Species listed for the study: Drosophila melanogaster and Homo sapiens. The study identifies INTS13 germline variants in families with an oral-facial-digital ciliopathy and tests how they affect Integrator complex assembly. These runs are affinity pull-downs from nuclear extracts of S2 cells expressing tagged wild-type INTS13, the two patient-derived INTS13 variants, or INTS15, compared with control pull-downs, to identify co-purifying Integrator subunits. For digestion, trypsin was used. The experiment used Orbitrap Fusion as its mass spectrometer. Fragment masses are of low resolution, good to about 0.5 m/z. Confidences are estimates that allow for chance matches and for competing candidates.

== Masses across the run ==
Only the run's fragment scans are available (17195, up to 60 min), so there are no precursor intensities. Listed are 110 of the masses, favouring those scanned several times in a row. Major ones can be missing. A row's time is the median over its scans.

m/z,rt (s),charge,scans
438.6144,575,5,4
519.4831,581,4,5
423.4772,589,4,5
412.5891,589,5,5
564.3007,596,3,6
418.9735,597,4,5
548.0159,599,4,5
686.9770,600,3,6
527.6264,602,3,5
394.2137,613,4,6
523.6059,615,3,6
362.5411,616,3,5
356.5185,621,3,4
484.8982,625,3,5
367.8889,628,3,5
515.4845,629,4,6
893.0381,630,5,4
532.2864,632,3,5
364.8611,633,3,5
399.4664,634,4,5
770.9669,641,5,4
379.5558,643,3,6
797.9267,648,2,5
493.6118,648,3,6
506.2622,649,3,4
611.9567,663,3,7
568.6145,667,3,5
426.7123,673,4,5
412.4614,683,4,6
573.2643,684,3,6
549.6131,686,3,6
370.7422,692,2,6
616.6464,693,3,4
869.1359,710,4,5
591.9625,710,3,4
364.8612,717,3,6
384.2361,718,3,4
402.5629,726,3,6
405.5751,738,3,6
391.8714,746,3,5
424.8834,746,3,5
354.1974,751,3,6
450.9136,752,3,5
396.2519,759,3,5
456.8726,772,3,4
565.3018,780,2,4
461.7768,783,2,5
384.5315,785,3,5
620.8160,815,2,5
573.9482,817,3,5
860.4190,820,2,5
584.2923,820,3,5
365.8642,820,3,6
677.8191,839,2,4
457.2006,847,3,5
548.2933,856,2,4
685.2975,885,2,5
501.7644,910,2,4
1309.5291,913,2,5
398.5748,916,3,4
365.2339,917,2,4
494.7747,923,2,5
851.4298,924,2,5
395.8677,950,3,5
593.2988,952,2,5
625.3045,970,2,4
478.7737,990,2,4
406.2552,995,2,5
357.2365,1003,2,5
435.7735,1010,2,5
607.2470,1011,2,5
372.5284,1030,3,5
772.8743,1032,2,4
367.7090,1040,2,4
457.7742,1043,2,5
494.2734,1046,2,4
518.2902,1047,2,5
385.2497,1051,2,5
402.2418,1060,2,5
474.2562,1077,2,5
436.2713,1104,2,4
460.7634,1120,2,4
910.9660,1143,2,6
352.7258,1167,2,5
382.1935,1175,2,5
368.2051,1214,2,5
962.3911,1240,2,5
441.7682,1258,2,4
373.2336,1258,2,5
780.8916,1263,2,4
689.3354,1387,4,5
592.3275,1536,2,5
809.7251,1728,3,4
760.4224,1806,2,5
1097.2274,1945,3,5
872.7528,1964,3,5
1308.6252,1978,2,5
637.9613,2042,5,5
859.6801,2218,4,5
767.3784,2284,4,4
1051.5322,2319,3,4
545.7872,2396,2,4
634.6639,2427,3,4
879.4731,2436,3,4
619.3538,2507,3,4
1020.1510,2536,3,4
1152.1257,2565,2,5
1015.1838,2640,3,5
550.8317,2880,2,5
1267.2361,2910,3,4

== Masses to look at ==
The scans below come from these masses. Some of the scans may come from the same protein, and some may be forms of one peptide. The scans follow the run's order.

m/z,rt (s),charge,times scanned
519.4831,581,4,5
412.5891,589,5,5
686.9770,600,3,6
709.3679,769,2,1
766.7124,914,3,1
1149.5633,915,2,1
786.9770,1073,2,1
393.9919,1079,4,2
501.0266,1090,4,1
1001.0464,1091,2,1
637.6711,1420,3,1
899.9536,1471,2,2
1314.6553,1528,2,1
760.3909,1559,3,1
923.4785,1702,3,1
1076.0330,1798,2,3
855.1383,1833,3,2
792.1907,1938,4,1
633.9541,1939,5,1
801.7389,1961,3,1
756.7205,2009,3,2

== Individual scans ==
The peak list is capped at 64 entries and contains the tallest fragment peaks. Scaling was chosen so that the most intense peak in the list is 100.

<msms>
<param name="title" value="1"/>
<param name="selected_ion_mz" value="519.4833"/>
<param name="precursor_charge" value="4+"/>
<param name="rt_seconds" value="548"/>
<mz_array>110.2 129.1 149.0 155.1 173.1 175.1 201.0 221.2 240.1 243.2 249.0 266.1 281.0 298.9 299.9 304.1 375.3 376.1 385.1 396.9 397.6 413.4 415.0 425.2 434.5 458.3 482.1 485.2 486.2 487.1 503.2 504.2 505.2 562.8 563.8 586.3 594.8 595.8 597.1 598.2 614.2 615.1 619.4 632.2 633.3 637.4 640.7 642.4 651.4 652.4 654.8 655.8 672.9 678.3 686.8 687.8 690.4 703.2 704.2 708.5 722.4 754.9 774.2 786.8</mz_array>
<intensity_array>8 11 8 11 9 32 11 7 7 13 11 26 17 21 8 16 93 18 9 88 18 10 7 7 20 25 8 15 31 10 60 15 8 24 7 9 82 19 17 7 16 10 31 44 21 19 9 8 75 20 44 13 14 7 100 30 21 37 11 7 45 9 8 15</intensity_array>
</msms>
Leading candidate: HQHM[Oxidation]HDRDDLAAEQAER
P(correct): 0.99
Alternative assignments: none in contention
Peak identities: y1 (175.1), y2 (304.1), y4 (503.2), y5 (632.2), y6 (703.2), y7 (774.2), y11++ (637.4), y11+++ (425.2), b2 (266.1), b9++ (594.8), b9+++ (396.9), b10++ (651.4), b11++ (686.8), b12++ (722.4), b13++ (786.8), y4-H2O (485.2), b2-NH3 (249.0), b3-H2O (385.1), b10-H2O++ (642.4), y3 or a3 (375.3), y4 13C (504.2), y5 13C (633.3), y6 13C (704.2)

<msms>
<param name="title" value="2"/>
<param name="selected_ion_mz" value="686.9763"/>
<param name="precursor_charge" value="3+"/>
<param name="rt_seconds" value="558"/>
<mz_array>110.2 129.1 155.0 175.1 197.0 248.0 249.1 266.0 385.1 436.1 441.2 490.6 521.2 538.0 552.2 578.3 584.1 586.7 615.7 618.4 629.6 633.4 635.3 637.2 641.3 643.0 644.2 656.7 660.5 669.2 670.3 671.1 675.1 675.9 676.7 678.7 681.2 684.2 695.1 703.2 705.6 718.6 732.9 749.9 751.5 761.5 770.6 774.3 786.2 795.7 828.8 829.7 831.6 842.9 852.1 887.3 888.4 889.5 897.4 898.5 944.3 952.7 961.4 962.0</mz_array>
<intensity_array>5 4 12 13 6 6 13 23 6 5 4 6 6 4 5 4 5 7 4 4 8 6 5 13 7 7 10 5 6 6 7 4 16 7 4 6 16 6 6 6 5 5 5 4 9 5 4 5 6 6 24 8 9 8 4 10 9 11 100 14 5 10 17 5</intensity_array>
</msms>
Compared with scan 1, this peptide measures about 16.00 Da lighter. The peaks in common include scan 1's b2, y1, y6, y7 and y11++. Shifted by that mass, divided by the ion's charge: that scan's b9++ to 586.7.
Leading candidate: HQHMHDRDDLAAEQAER
P(correct): 0.99
Alternative assignments: none in contention
Peak identities: y1 (175.1), y6 (703.2), y7 (774.3), y8 (887.3), y11++ (637.2), y14++ (828.8), y15++ (897.4), y16++ (961.4), b2 (266.0), b6 (786.2), b9++ (586.7), b14++ (842.9), b2-H2O (248.0), b2-NH3 (249.1), b3-H2O (385.1), precursor-H2O+++ (681.2)

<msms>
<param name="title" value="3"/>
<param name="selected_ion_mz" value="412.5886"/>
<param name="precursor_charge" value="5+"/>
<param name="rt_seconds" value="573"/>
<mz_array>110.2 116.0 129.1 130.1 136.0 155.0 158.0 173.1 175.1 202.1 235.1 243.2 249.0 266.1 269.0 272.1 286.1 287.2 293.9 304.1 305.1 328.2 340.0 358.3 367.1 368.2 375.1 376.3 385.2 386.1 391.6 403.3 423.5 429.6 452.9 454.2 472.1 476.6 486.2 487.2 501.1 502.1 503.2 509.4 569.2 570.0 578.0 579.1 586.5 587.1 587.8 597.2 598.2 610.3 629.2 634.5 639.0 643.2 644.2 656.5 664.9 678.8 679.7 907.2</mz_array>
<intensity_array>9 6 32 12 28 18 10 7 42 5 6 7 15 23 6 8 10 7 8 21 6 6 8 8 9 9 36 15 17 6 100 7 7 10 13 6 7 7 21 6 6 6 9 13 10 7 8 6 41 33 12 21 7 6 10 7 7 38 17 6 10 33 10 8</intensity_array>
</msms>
The same neutral mass as scan 2, in a different charge state and at about the same time. Recurring here: that scan's b2, b9++ and y1.
Leading candidate: HQHMHDRDDLAAEQAER
P(correct): 0.99
Alternative assignments: none in contention
Peak identities: y1 (175.1), y2 (304.1), y3 (375.1), y4 (503.2), y13+++ (509.4), b2 (266.1), b3 (403.3), b3++ (202.1), b9++ (586.5), b9+++ (391.6), b10++ (643.2), b11++ (678.8), y1-NH3 (158.0), y2-H2O (286.1), y4-NH3 (486.2), b2-NH3 (249.0), b3-H2O (385.2), y4-NH3 13C (487.2)

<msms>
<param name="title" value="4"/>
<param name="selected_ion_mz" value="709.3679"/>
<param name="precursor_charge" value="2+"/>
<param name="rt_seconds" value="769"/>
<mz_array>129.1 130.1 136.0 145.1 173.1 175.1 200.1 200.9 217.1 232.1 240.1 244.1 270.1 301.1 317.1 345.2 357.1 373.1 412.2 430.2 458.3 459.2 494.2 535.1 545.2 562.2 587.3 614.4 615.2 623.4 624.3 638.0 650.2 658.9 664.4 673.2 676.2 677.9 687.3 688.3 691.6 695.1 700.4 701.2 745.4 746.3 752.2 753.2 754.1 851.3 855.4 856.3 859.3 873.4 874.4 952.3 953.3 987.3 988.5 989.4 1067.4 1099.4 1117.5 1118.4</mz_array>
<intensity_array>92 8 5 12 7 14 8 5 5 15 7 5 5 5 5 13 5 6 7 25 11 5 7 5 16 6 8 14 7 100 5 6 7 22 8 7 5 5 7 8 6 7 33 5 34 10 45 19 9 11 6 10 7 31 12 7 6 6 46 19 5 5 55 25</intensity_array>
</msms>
Leading candidate: TAKEDQGTEILGR
P(correct): 0.99
Alternative assignments: none in contention
Peak identities: y1 (175.1), y2 (232.1), y3 (345.2), y4 (458.3), y5 (587.3), y6 (688.3), y7 (745.4), y8 (873.4), y9 (988.5), y10 (1117.5), y11++ (623.4), y12++ (658.9), b2 (173.1), b3 (301.1), b4 (430.2), b5 (545.2), b6 (673.2), y8-H2O (855.4), y10-H2O (1099.4), y11-H2O++ (614.4), b4-H2O (412.2), a2 (145.1), precursor-H2O++ (700.4), y7 13C (746.3), y8 13C (874.4), y9 13C (989.4), y10 13C (1118.4)

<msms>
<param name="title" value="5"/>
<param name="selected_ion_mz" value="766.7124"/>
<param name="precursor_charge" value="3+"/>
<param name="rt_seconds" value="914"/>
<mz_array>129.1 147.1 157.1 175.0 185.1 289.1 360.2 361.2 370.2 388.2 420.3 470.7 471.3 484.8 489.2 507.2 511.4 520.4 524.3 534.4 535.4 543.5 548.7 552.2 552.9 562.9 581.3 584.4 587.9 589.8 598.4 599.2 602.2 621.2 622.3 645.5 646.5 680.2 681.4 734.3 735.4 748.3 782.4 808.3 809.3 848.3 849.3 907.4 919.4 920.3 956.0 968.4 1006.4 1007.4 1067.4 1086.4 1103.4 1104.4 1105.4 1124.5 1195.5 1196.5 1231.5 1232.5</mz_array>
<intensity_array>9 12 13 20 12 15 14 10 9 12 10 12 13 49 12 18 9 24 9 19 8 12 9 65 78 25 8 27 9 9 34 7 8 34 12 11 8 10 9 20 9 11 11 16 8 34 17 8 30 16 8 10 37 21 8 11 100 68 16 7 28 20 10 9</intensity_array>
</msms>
Leading candidate: SSNVKEHGEVGAPSANLNNAFR
P(correct): 0.99
Alternative assignments: none in contention
Peak identities: y4 (507.2), y5 (621.2), y6 (734.3), y7 (848.3), y8 (919.4), y9 (1006.4), y10 (1103.4), y11++ (587.9), y12 (1231.5), y18++ (956.0), b3 (289.1), b4 (388.2), b7 (782.4), b8++ (420.3), b9 (968.4), b9++ (484.8), b10 (1067.4), b10++ (534.4), b11 (1124.5), b11++ (562.9), b12 (1195.5), b12++ (598.4), y4-H2O (489.2), y10-NH3 (1086.4), a2 (147.1), y1-H2O or b2-H2O (157.1), y1 or b2 (175.0), y16+++ or y10++ (552.2), y5 13C (622.3), y6 13C (735.4), y7 13C (849.3), y8 13C (920.3), y9 13C (1007.4), y10 13C (1104.4), b12 13C (1196.5), y12 13C (1232.5)

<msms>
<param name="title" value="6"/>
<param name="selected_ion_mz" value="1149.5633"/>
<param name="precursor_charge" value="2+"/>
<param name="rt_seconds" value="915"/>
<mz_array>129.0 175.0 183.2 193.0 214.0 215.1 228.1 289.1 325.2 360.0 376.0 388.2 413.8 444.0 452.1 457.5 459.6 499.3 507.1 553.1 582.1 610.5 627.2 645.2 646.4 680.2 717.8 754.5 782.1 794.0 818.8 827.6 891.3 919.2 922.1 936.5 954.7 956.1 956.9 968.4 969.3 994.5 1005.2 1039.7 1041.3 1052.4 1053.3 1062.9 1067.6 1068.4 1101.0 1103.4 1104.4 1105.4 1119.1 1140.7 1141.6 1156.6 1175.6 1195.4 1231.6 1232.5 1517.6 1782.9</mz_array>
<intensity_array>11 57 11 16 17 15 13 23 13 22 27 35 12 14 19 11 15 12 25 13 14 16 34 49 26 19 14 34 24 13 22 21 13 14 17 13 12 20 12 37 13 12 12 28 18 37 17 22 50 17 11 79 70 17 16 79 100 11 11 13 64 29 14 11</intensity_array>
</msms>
The same neutral mass as scan 5, in a different charge state and at about the same time. Recurring here: that scan's b9, b10, b12, y4, y8, y10, y12 and y18++.
Leading candidate: SSNVKEHGEVGAPSANLNNAFR
P(correct): 0.99
Alternative assignments: none in contention
Peak identities: y4 (507.1), y8 (919.2), y10 (1103.4), y12 (1231.6), y16++ (827.6), y17 (1782.9), y18++ (956.1), b3 (289.1), b4 (388.2), b6 (645.2), b7 (782.1), b9 (968.4), b10 (1067.6), b12 (1195.4), y11-H2O (1156.6), b5-NH3 (499.3), b6-H2O (627.2), a4 (360.0), y1 or b2 (175.0), precursor-H2O++ (1140.7), b9 13C (969.3), b10 13C (1068.4), y10 13C (1104.4), y12 13C (1232.5)

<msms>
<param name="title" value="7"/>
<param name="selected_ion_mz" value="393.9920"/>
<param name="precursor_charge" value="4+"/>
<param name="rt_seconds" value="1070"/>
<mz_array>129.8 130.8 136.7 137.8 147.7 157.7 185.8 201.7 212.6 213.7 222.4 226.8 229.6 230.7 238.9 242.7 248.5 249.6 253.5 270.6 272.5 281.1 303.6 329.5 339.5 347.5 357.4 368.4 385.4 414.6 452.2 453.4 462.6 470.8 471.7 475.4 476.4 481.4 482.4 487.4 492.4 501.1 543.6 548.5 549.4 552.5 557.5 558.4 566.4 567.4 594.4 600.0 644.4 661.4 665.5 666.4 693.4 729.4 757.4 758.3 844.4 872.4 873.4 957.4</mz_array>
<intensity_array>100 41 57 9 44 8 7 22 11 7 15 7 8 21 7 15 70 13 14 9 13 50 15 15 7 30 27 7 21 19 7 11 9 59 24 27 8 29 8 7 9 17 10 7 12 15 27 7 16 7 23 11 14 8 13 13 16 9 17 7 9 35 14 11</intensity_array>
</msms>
Leading candidate: LKDLYIRPNIVTK
P(correct): 0.99
Alternative assignments: none in contention
Peak identities: y2 (248.5), y3 (347.5), y7++ (414.6), y9++ (552.5), b3 (357.4), b7++ (452.2), b3-H2O (339.5), b9-H2O++ (548.5), a3 or y3-H2O (329.5), b9++ or y5-NH3 (557.5)

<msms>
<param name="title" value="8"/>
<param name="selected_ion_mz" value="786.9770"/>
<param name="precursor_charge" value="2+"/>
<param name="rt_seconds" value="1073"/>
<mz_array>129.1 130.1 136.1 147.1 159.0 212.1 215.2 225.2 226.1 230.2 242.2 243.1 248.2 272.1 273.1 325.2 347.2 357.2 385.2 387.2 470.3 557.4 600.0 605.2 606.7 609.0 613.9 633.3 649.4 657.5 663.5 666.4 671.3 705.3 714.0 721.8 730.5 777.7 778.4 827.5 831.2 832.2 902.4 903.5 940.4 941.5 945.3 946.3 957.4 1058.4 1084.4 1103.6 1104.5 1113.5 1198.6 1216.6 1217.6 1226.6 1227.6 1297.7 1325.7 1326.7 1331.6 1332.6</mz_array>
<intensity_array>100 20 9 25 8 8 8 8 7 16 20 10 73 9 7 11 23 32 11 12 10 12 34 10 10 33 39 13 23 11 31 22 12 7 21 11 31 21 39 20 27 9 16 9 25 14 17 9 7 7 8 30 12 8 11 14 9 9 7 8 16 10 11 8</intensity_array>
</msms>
The same neutral mass as scan 7, in a different charge state and at about the same time. Shared peaks include that scan's b3, y2 and y3.
Leading candidate: LKDLYIRPNIVTK
P(correct): 0.99
Alternative assignments: none in contention
Peak identities: y1 (147.1), y2 (248.2), y3 (347.2), y6 (671.3), y7 (827.5), y8 (940.4), y9 (1103.6), y10 (1216.6), y10++ (609.0), y11 (1331.6), y11++ (666.4), y12++ (730.5), b2 (242.2), b3 (357.2), b4 (470.3), b5 (633.3), b7 (902.4), b9 (1113.5), b9++ (557.4), b10 (1226.6), b10++ (613.9), b11 (1325.7), b11++ (663.5), b12++ (714.0), y1-H2O (129.1), y2-H2O (230.2), y10-H2O++ (600.0), y11-H2O++ (657.5), b2-NH3 (225.2), a11 (1297.7), y10-H2O or a10 (1198.6), imm(Y) (136.1), b7 13C (903.5), y8 13C (941.5), y9 13C (1104.5), y10 13C (1217.6), b10 13C (1227.6), b11 13C (1326.7), y11 13C (1332.6)

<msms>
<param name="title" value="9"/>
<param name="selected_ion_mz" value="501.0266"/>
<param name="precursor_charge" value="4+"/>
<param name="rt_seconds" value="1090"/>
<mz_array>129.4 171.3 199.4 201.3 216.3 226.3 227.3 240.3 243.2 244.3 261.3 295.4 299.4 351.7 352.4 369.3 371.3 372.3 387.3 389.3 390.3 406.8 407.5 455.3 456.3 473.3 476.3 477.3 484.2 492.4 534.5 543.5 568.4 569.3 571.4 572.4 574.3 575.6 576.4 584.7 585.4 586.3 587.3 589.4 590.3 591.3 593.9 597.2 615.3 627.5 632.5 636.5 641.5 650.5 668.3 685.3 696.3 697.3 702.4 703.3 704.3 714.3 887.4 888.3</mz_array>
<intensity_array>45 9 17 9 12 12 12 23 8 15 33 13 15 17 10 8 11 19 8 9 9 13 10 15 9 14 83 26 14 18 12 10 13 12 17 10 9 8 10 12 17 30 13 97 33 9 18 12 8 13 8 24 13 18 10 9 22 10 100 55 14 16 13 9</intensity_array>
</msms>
Leading candidate: EKEDLVKQDTLILSQNK
P(correct): 0.99
Alternative assignments: none in contention
Peak identities: y2 (261.3), y3 (389.3), y4 (476.3), y5 (589.4), y5++ (295.4), y6 (702.4), b3 (387.3), b5 (615.3), b6 (714.3), b9++ (543.5), b10++ (593.9), b11++ (650.5), b3-H2O (369.3), b4-H2O (484.2), b5-H2O (597.2), b6-H2O (696.3), y4 13C (477.3), y5 13C (590.3), b6-H2O 13C (697.3), y6 13C (703.3)

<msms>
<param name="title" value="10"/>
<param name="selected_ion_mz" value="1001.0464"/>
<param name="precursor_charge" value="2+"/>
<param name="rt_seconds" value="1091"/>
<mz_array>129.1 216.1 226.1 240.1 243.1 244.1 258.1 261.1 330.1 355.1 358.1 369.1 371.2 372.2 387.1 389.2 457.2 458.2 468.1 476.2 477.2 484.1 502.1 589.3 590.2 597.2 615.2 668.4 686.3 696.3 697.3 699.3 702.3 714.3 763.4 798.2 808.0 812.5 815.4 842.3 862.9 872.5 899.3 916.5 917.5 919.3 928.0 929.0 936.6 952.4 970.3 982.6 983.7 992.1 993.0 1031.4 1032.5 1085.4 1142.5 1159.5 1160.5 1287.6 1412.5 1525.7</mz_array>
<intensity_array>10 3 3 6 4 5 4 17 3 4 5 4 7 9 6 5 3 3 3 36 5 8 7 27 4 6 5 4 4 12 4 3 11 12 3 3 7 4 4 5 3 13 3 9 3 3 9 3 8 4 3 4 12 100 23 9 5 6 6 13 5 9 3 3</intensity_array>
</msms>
The same neutral mass as scan 9, at another charge and at about the same time. The peaks in common include that scan's b3, b5, b6, y2, y3, y4, y5 and y6.
Leading candidate: EKEDLVKQDTLILSQNK
P(correct): 0.99
Alternative assignments: none in contention
Peak identities: y2 (261.1), y3 (389.2), y4 (476.2), y5 (589.3), y6 (702.3), y7 (815.4), y8 (916.5), y9 (1031.4), y10 (1159.5), y11 (1287.6), y14++ (808.0), y15++ (872.5), y16++ (936.6), b2 (258.1), b3 (387.1), b4 (502.1), b5 (615.2), b6 (714.3), b7 (842.3), b8 (970.3), b9 (1085.4), b12 (1412.5), b13 (1525.7), y1-H2O (129.1), y2-H2O (243.1), y2-NH3 (244.1), y3-H2O (371.2), y3-NH3 (372.2), y8-NH3 (899.3), y10-NH3 (1142.5), b2-H2O (240.1), b3-H2O (369.1), b4-H2O (484.1), b5-H2O (597.2), b6-H2O (696.3), b8-H2O (952.4), a6 (686.3), precursor-H2O++ (992.1), y4 13C (477.2), y5 13C (590.2), y8 13C (917.5), y9 13C (1032.5), y10 13C (1160.5)

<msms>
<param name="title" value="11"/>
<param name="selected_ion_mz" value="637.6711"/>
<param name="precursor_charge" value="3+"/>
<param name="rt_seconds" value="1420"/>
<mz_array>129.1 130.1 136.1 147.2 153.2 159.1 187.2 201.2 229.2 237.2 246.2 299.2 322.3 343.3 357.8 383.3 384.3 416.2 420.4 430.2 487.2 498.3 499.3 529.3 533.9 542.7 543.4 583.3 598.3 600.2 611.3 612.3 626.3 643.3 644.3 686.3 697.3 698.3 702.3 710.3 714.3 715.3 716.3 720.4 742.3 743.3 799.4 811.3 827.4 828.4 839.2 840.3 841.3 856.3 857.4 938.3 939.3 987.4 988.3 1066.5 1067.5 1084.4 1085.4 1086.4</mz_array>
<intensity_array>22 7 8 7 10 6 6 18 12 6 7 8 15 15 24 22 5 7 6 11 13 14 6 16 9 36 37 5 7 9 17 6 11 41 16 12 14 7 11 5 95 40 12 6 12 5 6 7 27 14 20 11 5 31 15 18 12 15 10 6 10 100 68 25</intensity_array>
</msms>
Leading candidate: KVAMVNAIPMNMLDHVK
P(correct): 0.99
Alternative assignments: none in contention
Peak identities: y1 (147.2), y2 (246.2), y3 (383.3), y4 (498.3), y5 (611.3), y6 (742.3), y7 (856.3), y8 (987.4), y9 (1084.4), y9++ (542.7), b3 (299.2), b4 (430.2), b5 (529.3), b6 (643.3), b6++ (322.3), b7 (714.3), b7++ (357.8), b8 (827.4), y1-H2O (129.1), y2-NH3 (229.2), y9-H2O (1066.5), y9-NH3 (1067.5), y9-H2O++ (533.9), b7-NH3 (697.3), a7 (686.3), y3 13C (384.3), y4 13C (499.3), y5 13C (612.3), b6 13C (644.3), b7 13C (715.3), y6 13C (743.3), b8 13C (828.4), y7 13C (857.4), y8 13C (988.3), y9 13C (1085.4)

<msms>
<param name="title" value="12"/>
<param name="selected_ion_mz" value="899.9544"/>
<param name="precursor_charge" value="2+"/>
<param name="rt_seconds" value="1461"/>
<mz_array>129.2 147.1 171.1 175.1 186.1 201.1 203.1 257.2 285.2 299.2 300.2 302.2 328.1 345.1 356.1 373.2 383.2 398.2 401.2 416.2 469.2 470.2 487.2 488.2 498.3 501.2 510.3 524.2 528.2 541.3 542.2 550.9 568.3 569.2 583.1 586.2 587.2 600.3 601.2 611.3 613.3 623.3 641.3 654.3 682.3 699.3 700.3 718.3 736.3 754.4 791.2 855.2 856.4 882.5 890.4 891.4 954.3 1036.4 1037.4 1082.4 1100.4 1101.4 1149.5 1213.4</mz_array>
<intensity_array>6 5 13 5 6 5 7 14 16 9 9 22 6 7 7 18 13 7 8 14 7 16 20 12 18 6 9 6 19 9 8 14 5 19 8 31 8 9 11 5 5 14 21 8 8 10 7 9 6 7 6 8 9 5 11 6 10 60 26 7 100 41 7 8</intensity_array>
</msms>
Against scan 11, the neutral mass is about 112.10 Da lighter. Recurring here: that scan's y1, y5 and y7.
Leading candidate: VAMVNAIPM[Oxidation]NMLDHVK
P(correct): 0.75
Alternative assignments: VAMVNAIPMNM[Oxidation]LDHVK (0.25)
The peaks do not settle the modification site.
Peak identities (top candidate): y1 (147.1), y5 (611.3), y7 (856.4), y9 (1100.4), y9++ (550.9), y10 (1213.4), b2 (171.1), b3 (302.2), b4 (401.2), b6 (586.2), b7 (699.3), y1-H2O (129.2), y9-H2O (1082.4), b6-H2O (568.3), b6-NH3 (569.2), b7-NH3 (682.3), a4 (373.2), a5 (487.2), y3 or b4-H2O (383.2), y4 or b5-NH3 (498.3), b6 13C (587.2), y9 13C (1101.4)

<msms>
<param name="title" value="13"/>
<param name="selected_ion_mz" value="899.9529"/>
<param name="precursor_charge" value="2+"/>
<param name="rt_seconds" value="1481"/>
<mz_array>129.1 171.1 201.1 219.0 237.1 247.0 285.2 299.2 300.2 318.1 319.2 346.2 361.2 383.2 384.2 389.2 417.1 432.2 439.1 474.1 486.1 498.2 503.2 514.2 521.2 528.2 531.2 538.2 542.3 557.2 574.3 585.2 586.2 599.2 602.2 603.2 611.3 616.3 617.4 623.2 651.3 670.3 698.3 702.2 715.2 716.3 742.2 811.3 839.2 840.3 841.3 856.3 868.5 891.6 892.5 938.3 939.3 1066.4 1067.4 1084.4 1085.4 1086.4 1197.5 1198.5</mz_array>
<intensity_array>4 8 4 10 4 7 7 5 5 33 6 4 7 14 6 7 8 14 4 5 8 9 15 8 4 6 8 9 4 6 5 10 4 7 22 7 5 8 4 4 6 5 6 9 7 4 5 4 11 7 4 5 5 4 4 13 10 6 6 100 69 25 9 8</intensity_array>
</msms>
Compared with scan 11, this peptide measures about 112.10 Da lighter. Shared peaks include scan 11's y3, y4, y5, y6, y7 and y9. Moved by the same mass: that scan's b4 to 318.1 (b3 here), b5 to 417.1 (b4 here), b6 to 531.2 (b5 here), b7 to 602.2 (b6 here), b8 to 715.2 (b7 here).
Leading candidate: VAM[Oxidation]VNAIPMNMLDHVK
P(correct): 0.99
Alternative assignments: none in contention
Peak identities: y3 (383.2), y4 (498.2), y5 (611.3), y6 (742.2), y7 (856.3), y9 (1084.4), y10 (1197.5), y10++ (599.2), b2 (171.1), b3 (318.1), b4 (417.1), b5 (531.2), b6 (602.2), b7 (715.2), y1-H2O (129.1), y9-H2O (1066.4), b3-H2O (300.2), b5-NH3 (514.2), b6-NH3 (585.2), b7-NH3 (698.3), a4 (389.2), a5 (503.2), a6 (574.3), b6-NH3 13C (586.2), b6 13C (603.2), b7 13C (716.3), y9 13C (1085.4), y10 13C (1198.5)

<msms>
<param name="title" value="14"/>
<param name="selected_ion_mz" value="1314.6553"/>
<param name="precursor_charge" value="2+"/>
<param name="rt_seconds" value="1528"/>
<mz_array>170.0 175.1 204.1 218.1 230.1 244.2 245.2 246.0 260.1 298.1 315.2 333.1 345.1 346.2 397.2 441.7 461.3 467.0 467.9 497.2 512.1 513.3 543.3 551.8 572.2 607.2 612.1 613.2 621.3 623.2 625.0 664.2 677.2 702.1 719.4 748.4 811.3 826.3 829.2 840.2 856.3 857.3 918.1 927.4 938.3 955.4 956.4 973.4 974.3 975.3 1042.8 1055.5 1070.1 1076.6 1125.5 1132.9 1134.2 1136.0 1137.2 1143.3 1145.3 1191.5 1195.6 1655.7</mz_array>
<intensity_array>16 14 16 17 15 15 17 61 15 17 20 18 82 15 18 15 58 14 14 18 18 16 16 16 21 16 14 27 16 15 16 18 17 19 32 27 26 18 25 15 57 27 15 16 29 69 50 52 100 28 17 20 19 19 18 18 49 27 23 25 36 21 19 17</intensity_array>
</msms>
Leading candidate: NMVFNLHVGISNLTNPEATDKEGK
P(correct): 0.99
Alternative assignments: none in contention
Peak identities: y2 (204.1), y3 (333.1), y4 (461.3), y6 (677.2), y7 (748.4), y9 (974.3), b2 (246.0), b3 (345.1), b6 (719.4), b7 (856.3), b8 (955.4), b10 (1125.5), y3-H2O (315.2), b6-NH3 (702.1), b8-NH3 (938.3), b11-NH3 (1195.6), a2 (218.1), a8 (927.4), b7 13C (857.3), b8 13C (956.4), y9 13C (975.3)

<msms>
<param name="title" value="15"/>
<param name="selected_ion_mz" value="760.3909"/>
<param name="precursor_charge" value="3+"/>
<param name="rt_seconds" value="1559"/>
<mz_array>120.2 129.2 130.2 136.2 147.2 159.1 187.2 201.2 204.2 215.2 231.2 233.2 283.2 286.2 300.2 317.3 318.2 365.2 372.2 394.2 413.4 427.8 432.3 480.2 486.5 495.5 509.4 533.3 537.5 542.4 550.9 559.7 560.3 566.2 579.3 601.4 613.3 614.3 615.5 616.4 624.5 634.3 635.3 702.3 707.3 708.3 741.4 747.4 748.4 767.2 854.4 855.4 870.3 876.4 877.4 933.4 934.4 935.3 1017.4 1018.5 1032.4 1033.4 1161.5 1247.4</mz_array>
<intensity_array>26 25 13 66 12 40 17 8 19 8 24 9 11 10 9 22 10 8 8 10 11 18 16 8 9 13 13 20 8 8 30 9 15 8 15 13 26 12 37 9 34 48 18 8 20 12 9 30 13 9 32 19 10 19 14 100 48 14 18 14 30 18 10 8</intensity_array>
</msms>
Leading candidate: KHVDVQFYTEVGEITTDLGK
P(correct): 0.99
Alternative assignments: none in contention
Peak identities: y1 (147.2), y2 (204.2), y3 (317.3), y3++ (159.1), y4 (432.3), y5 (533.3), y6 (634.3), y7 (747.4), y8 (876.4), y9 (933.4), y10 (1032.4), y11 (1161.5), b3 (365.2), b4 (480.2), b5 (579.3), b6 (707.3), b7 (854.4), b7++ (427.8), b8 (1017.4), b8++ (509.4), b9++ (559.7), b10 (1247.4), b10++ (624.5), b12++ (702.3), b10-H2O++ (615.5), imm(F) (120.2), imm(Y) (136.2), y6 13C (635.3), y7 13C (748.4), b7 13C (855.4), y9 13C (934.4), b8 13C (1018.5), y10 13C (1033.4)

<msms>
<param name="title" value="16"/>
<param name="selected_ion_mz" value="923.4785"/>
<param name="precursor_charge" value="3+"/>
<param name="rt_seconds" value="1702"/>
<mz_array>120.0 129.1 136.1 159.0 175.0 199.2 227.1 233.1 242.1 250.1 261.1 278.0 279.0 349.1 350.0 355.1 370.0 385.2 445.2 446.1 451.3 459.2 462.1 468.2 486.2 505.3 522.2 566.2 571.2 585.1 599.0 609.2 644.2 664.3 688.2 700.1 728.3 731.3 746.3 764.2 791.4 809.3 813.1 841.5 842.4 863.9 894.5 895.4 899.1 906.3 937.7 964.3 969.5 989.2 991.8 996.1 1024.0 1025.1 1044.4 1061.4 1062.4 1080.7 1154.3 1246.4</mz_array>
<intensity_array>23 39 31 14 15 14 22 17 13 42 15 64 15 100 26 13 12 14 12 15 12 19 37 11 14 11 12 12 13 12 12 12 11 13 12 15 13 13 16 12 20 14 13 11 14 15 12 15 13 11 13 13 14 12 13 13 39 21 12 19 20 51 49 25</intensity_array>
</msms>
Leading candidate: NYALFIGDTVLVGEQSPASVM[Oxidation]TPSKK
P(correct): 0.90
Alternative assignments: none in contention
Peak identities: y4 (459.2), y10 (1061.4), y19+++ (664.3), y20++ (1024.0), y21++ (1080.7), y22++ (1154.3), y24++ (1246.4), b2 (278.0), b3 (349.1), b4 (462.1), b5 (609.2), y1-H2O (129.1), b4-NH3 (445.2), a2 (250.1), imm(F) (120.0), imm(Y) (136.1), b3 13C (350.0)

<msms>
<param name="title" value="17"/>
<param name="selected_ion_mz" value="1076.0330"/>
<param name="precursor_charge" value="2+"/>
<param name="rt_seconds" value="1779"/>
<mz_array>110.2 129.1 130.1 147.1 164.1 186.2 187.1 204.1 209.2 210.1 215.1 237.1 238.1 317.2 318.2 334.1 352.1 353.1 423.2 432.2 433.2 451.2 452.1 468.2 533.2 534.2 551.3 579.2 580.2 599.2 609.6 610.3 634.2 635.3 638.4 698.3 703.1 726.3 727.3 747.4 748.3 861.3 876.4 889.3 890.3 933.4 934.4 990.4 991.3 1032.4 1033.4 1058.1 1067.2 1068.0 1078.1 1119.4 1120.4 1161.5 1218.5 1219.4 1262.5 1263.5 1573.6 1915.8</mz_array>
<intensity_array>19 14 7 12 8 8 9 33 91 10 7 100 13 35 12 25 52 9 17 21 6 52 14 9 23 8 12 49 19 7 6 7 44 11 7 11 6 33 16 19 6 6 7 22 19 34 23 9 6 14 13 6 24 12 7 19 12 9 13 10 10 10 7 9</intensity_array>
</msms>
Compared with scan 15, this peptide measures about 128.10 Da lighter. Shared peaks include scan 15's y4, y5, y6, y7, y8, y9, y10 and y11. Moved by the same mass: that scan's b3 to 237.1 (b2 here), b4 to 352.1 (b3 here), b5 to 451.2 (b4 here), b6 to 579.2 (b5 here), b7 to 726.3 (b6 here).
Leading candidate: HVDVQFYTEVGEITTDLGK
P(correct): 0.99
Alternative assignments: none in contention
Peak identities: y1 (147.1), y2 (204.1), y3 (317.2), y4 (432.2), y5 (533.2), y6 (634.2), y7 (747.4), y8 (876.4), y9 (933.4), y10 (1032.4), y11 (1161.5), y12 (1262.5), b2 (237.1), b3 (352.1), b4 (451.2), b5 (579.2), b6 (726.3), b7 (889.3), b8 (990.4), b9 (1119.4), b10 (1218.5), b10++ (609.6), b11++ (638.4), y1-H2O (129.1), y2-NH3 (187.1), b3-H2O (334.1), a2 (209.2), a4 (423.2), a6 (698.3), a7 (861.3), a5 or b9-H2O++ (551.3), precursor-H2O++ (1067.2), b3 13C (353.1), b4 13C (452.1), y5 13C (534.2), b5 13C (580.2), y6 13C (635.3), b6 13C (727.3), y7 13C (748.3), y9 13C (934.4), b8 13C (991.3), b9 13C (1120.4), b10 13C (1219.4), y12 13C (1263.5)

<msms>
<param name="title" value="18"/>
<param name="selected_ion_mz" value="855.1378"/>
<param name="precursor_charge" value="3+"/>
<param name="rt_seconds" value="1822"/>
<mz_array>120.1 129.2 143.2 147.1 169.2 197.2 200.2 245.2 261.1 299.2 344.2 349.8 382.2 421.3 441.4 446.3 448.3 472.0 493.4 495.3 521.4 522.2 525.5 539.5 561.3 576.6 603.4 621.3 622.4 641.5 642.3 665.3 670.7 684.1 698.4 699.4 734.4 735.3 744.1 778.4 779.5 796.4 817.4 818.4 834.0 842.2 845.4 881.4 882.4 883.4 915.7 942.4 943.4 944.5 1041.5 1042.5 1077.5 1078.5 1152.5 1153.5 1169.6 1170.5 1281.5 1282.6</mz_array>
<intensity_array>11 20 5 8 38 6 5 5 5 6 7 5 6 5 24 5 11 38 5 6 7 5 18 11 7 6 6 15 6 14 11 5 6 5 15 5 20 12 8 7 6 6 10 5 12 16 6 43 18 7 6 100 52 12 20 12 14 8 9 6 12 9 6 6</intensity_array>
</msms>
Leading candidate: KYETVIM[Oxidation]PVFGIQVPFHISTIK
P(correct): 0.99
Alternative assignments: none in contention
Peak identities: y1 (147.1), y4 (448.3), y5 (561.3), y6 (698.4), y6++ (349.8), y7 (845.4), y8 (942.4), y8++ (472.0), y9 (1041.5), y9++ (521.4), y10 (1169.6), y11 (1282.6), y13++ (744.1), y15++ (842.2), y16++ (915.7), b3 (421.3), b4 (522.2), b5 (621.3), b6 (734.4), b7 (881.4), b9 (1077.5), b9++ (539.5), b11 (1281.5), b11++ (641.5), y3-NH3 (344.2), b7++ or y12-H2O+++ (441.4), b20++ or y10-NH3 (1152.5), imm(F) (120.1), b5 13C (622.4), y6 13C (699.4), b6 13C (735.3), b7 13C (882.4), y8 13C (943.4), y9 13C (1042.5), b9 13C (1078.5), y10 13C (1170.5)

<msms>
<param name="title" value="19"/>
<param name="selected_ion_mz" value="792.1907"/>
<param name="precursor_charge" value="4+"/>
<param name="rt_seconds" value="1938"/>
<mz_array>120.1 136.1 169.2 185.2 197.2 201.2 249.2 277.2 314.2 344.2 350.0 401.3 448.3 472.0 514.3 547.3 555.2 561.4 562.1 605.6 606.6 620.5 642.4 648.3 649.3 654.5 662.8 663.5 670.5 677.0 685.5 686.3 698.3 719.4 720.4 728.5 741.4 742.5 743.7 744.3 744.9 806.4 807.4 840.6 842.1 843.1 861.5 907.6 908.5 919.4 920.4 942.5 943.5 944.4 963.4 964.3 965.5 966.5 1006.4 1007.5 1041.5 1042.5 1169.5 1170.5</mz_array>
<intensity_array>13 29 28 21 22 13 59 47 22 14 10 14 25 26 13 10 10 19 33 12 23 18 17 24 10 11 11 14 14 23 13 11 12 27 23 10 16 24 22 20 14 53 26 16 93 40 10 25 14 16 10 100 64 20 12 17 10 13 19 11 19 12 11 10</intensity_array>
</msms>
Compared with scan 18, the neutral mass is about 602.34 Da heavier. The peaks in common include that scan's y5, y6, y8, y8++, y9, y10, y13++ and y15++. Shifted by that mass, divided by the ion's charge: scan 18's b9++ to 840.6 (b14++ here).
Leading candidate: LYVDKKYETVIMPVFGIQVPFHISTIK
P(correct): 0.99
Alternative assignments: none in contention
Peak identities: y4 (448.3), y5 (561.4), y6 (698.3), y8 (942.5), y8++ (472.0), y9 (1041.5), y10 (1169.5), y13++ (744.3), y15++ (842.1), y16++ (907.6), y16+++ (605.6), y17++ (964.3), b2 (277.2), b10++ (620.5), b11++ (677.0), b14++ (840.6), y3-NH3 (344.2), a2 (249.2), imm(F) (120.1), imm(Y) (136.1), y8 13C (943.5), y9 13C (1042.5), y10 13C (1170.5)

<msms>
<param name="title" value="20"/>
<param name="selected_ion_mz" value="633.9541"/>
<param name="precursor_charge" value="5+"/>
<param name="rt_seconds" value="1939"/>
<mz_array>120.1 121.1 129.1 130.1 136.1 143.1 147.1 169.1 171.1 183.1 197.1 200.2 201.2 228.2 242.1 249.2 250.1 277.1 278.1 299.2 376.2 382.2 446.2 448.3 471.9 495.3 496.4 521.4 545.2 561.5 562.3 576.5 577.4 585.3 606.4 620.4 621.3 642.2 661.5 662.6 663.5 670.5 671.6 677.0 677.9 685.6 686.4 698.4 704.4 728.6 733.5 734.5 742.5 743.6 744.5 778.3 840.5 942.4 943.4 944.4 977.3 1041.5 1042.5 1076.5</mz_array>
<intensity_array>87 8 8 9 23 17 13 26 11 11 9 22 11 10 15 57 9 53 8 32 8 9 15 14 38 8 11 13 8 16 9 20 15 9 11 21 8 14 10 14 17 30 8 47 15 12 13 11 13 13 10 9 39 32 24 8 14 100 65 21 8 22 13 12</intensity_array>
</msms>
Same neutral mass as scan 19, in a different charge state and at about the same time. Shared peaks include scan 19's b10++, b11++, b14++, y4, y5, y6, y8++ and y9.
Leading candidate: LYVDKKYETVIMPVFGIQVPFHISTIK
P(correct): 0.99
Alternative assignments: none in contention
Peak identities: y1 (147.1), y4 (448.3), y5 (561.5), y6 (698.4), y8++ (471.9), y9 (1041.5), y9++ (521.4), y10++ (585.3), y12++ (670.5), b2 (277.1), b3 (376.2), b10++ (620.4), b11++ (677.0), b12++ (742.5), b14++ (840.5), y1-H2O (129.1), y2-H2O (242.1), a2 (249.2), y8 or b16++ (942.4), imm(F) (120.1), imm(Y) (136.1), y9 13C (1042.5)

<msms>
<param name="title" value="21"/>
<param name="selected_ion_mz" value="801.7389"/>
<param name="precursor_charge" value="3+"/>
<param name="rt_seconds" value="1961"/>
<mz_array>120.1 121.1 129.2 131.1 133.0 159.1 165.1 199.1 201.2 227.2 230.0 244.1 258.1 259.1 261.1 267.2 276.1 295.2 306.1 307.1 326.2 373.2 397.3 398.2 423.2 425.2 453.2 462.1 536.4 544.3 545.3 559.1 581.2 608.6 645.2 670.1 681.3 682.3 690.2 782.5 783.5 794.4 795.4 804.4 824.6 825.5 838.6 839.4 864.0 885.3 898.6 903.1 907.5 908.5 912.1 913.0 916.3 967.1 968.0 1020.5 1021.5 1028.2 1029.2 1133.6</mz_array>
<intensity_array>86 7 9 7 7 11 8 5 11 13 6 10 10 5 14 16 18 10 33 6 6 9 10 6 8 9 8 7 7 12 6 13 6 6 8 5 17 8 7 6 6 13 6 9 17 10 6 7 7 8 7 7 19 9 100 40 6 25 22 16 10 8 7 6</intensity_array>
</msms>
Leading candidate: SAFFQPC[Carbamidomethyl]DGEMIILLHFHLK
P(correct): 0.99
Alternative assignments: none in contention
Peak identities: y3 (397.3), y3++ (199.1), y4 (544.3), y5 (681.3), y6 (794.4), y7 (907.5), y8 (1020.5), y9 (1133.6), y13++ (783.5), y15++ (912.1), b2 (159.1), b3 (306.1), b4 (453.2), b4++ (227.2), b5 (581.2), y16-H2O++ (967.1), a4 (425.2), imm(F) (120.1), y5 13C (682.3), y6 13C (795.4), y7 13C (908.5), y8 13C (1021.5)

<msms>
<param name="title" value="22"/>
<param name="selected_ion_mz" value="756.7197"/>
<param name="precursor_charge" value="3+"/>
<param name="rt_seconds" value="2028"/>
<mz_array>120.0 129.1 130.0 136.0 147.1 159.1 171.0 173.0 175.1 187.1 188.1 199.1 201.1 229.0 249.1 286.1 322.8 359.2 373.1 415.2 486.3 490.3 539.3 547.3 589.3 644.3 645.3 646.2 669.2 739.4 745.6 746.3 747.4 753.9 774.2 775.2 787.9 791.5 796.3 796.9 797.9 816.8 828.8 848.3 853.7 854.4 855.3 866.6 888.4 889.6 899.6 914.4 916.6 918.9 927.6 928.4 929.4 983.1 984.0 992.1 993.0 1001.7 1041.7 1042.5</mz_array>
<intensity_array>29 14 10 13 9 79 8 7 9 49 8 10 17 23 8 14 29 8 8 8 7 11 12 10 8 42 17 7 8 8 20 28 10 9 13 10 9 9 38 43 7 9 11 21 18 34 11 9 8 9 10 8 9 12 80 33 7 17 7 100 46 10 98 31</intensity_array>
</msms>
Leading candidate: SVVEFDTPFRELGFPGAPFR
P(correct): 0.99
Alternative assignments: none in contention
Peak identities: y1 (175.1), y4 (490.3), y5 (547.3), y6 (644.3), y6++ (322.8), y7 (791.5), y8 (848.3), y13++ (746.3), y14++ (796.9), y15++ (854.4), y16++ (927.6), y17++ (992.1), y18++ (1041.7), b2 (187.1), b3 (286.1), b4 (415.2), b13++ (739.4), y7-NH3 (774.2), y17-H2O++ (983.1), b17-H2O++ (916.6), a2 (159.1), imm(F) (120.0), y6 13C (645.3)

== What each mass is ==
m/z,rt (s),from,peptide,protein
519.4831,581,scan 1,HQHM[Oxidation]HDRDDLAAEQAER,dre4
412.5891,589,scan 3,HQHMHDRDDLAAEQAER,dre4
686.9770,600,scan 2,HQHMHDRDDLAAEQAER,dre4
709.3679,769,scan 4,TAKEDQGTEILGR,dre4
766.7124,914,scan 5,SSNVKEHGEVGAPSANLNNAFR,dre4
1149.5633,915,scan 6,SSNVKEHGEVGAPSANLNNAFR,dre4
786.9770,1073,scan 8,LKDLYIRPNIVTK,dre4
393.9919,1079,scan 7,LKDLYIRPNIVTK,dre4
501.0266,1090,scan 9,EKEDLVKQDTLILSQNK,dre4
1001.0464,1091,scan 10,EKEDLVKQDTLILSQNK,dre4
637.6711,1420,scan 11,KVAMVNAIPMNMLDHVK,dre4
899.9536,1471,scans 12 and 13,VAM[Oxidation]VNAIPMNMLDHVK,dre4
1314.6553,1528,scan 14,NMVFNLHVGISNLTNPEATDKEGK,dre4
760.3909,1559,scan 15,KHVDVQFYTEVGEITTDLGK,dre4
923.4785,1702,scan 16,NYALFIGDTVLVGEQSPASVM[Oxidation]TPSKK,dre4
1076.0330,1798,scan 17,HVDVQFYTEVGEITTDLGK,dre4
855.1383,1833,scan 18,KYETVIM[Oxidation]PVFGIQVPFHISTIK,dre4
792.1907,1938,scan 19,LYVDKKYETVIMPVFGIQVPFHISTIK,dre4
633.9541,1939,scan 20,LYVDKKYETVIMPVFGIQVPFHISTIK,dre4
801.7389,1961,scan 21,SAFFQPC[Carbamidomethyl]DGEMIILLHFHLK,dre4
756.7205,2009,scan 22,SVVEFDTPFRELGFPGAPFR,dre4

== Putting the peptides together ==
- Scans 1, 2, 3, 4, 5, 6, 7, 8, 9, 10, 11, 12, 13, 14, 15, 16, 17, 18, 19, 20, 21 and 22: 15 peptides of FACT complex subunit spt16 (dre4, Q8IRG6). These scans cover residues 375-424, 447-459, 535-561, 608-629, 647-663, 668-680, 712-731, 740-776, 799-818 and 873-889 of its 1083 residues.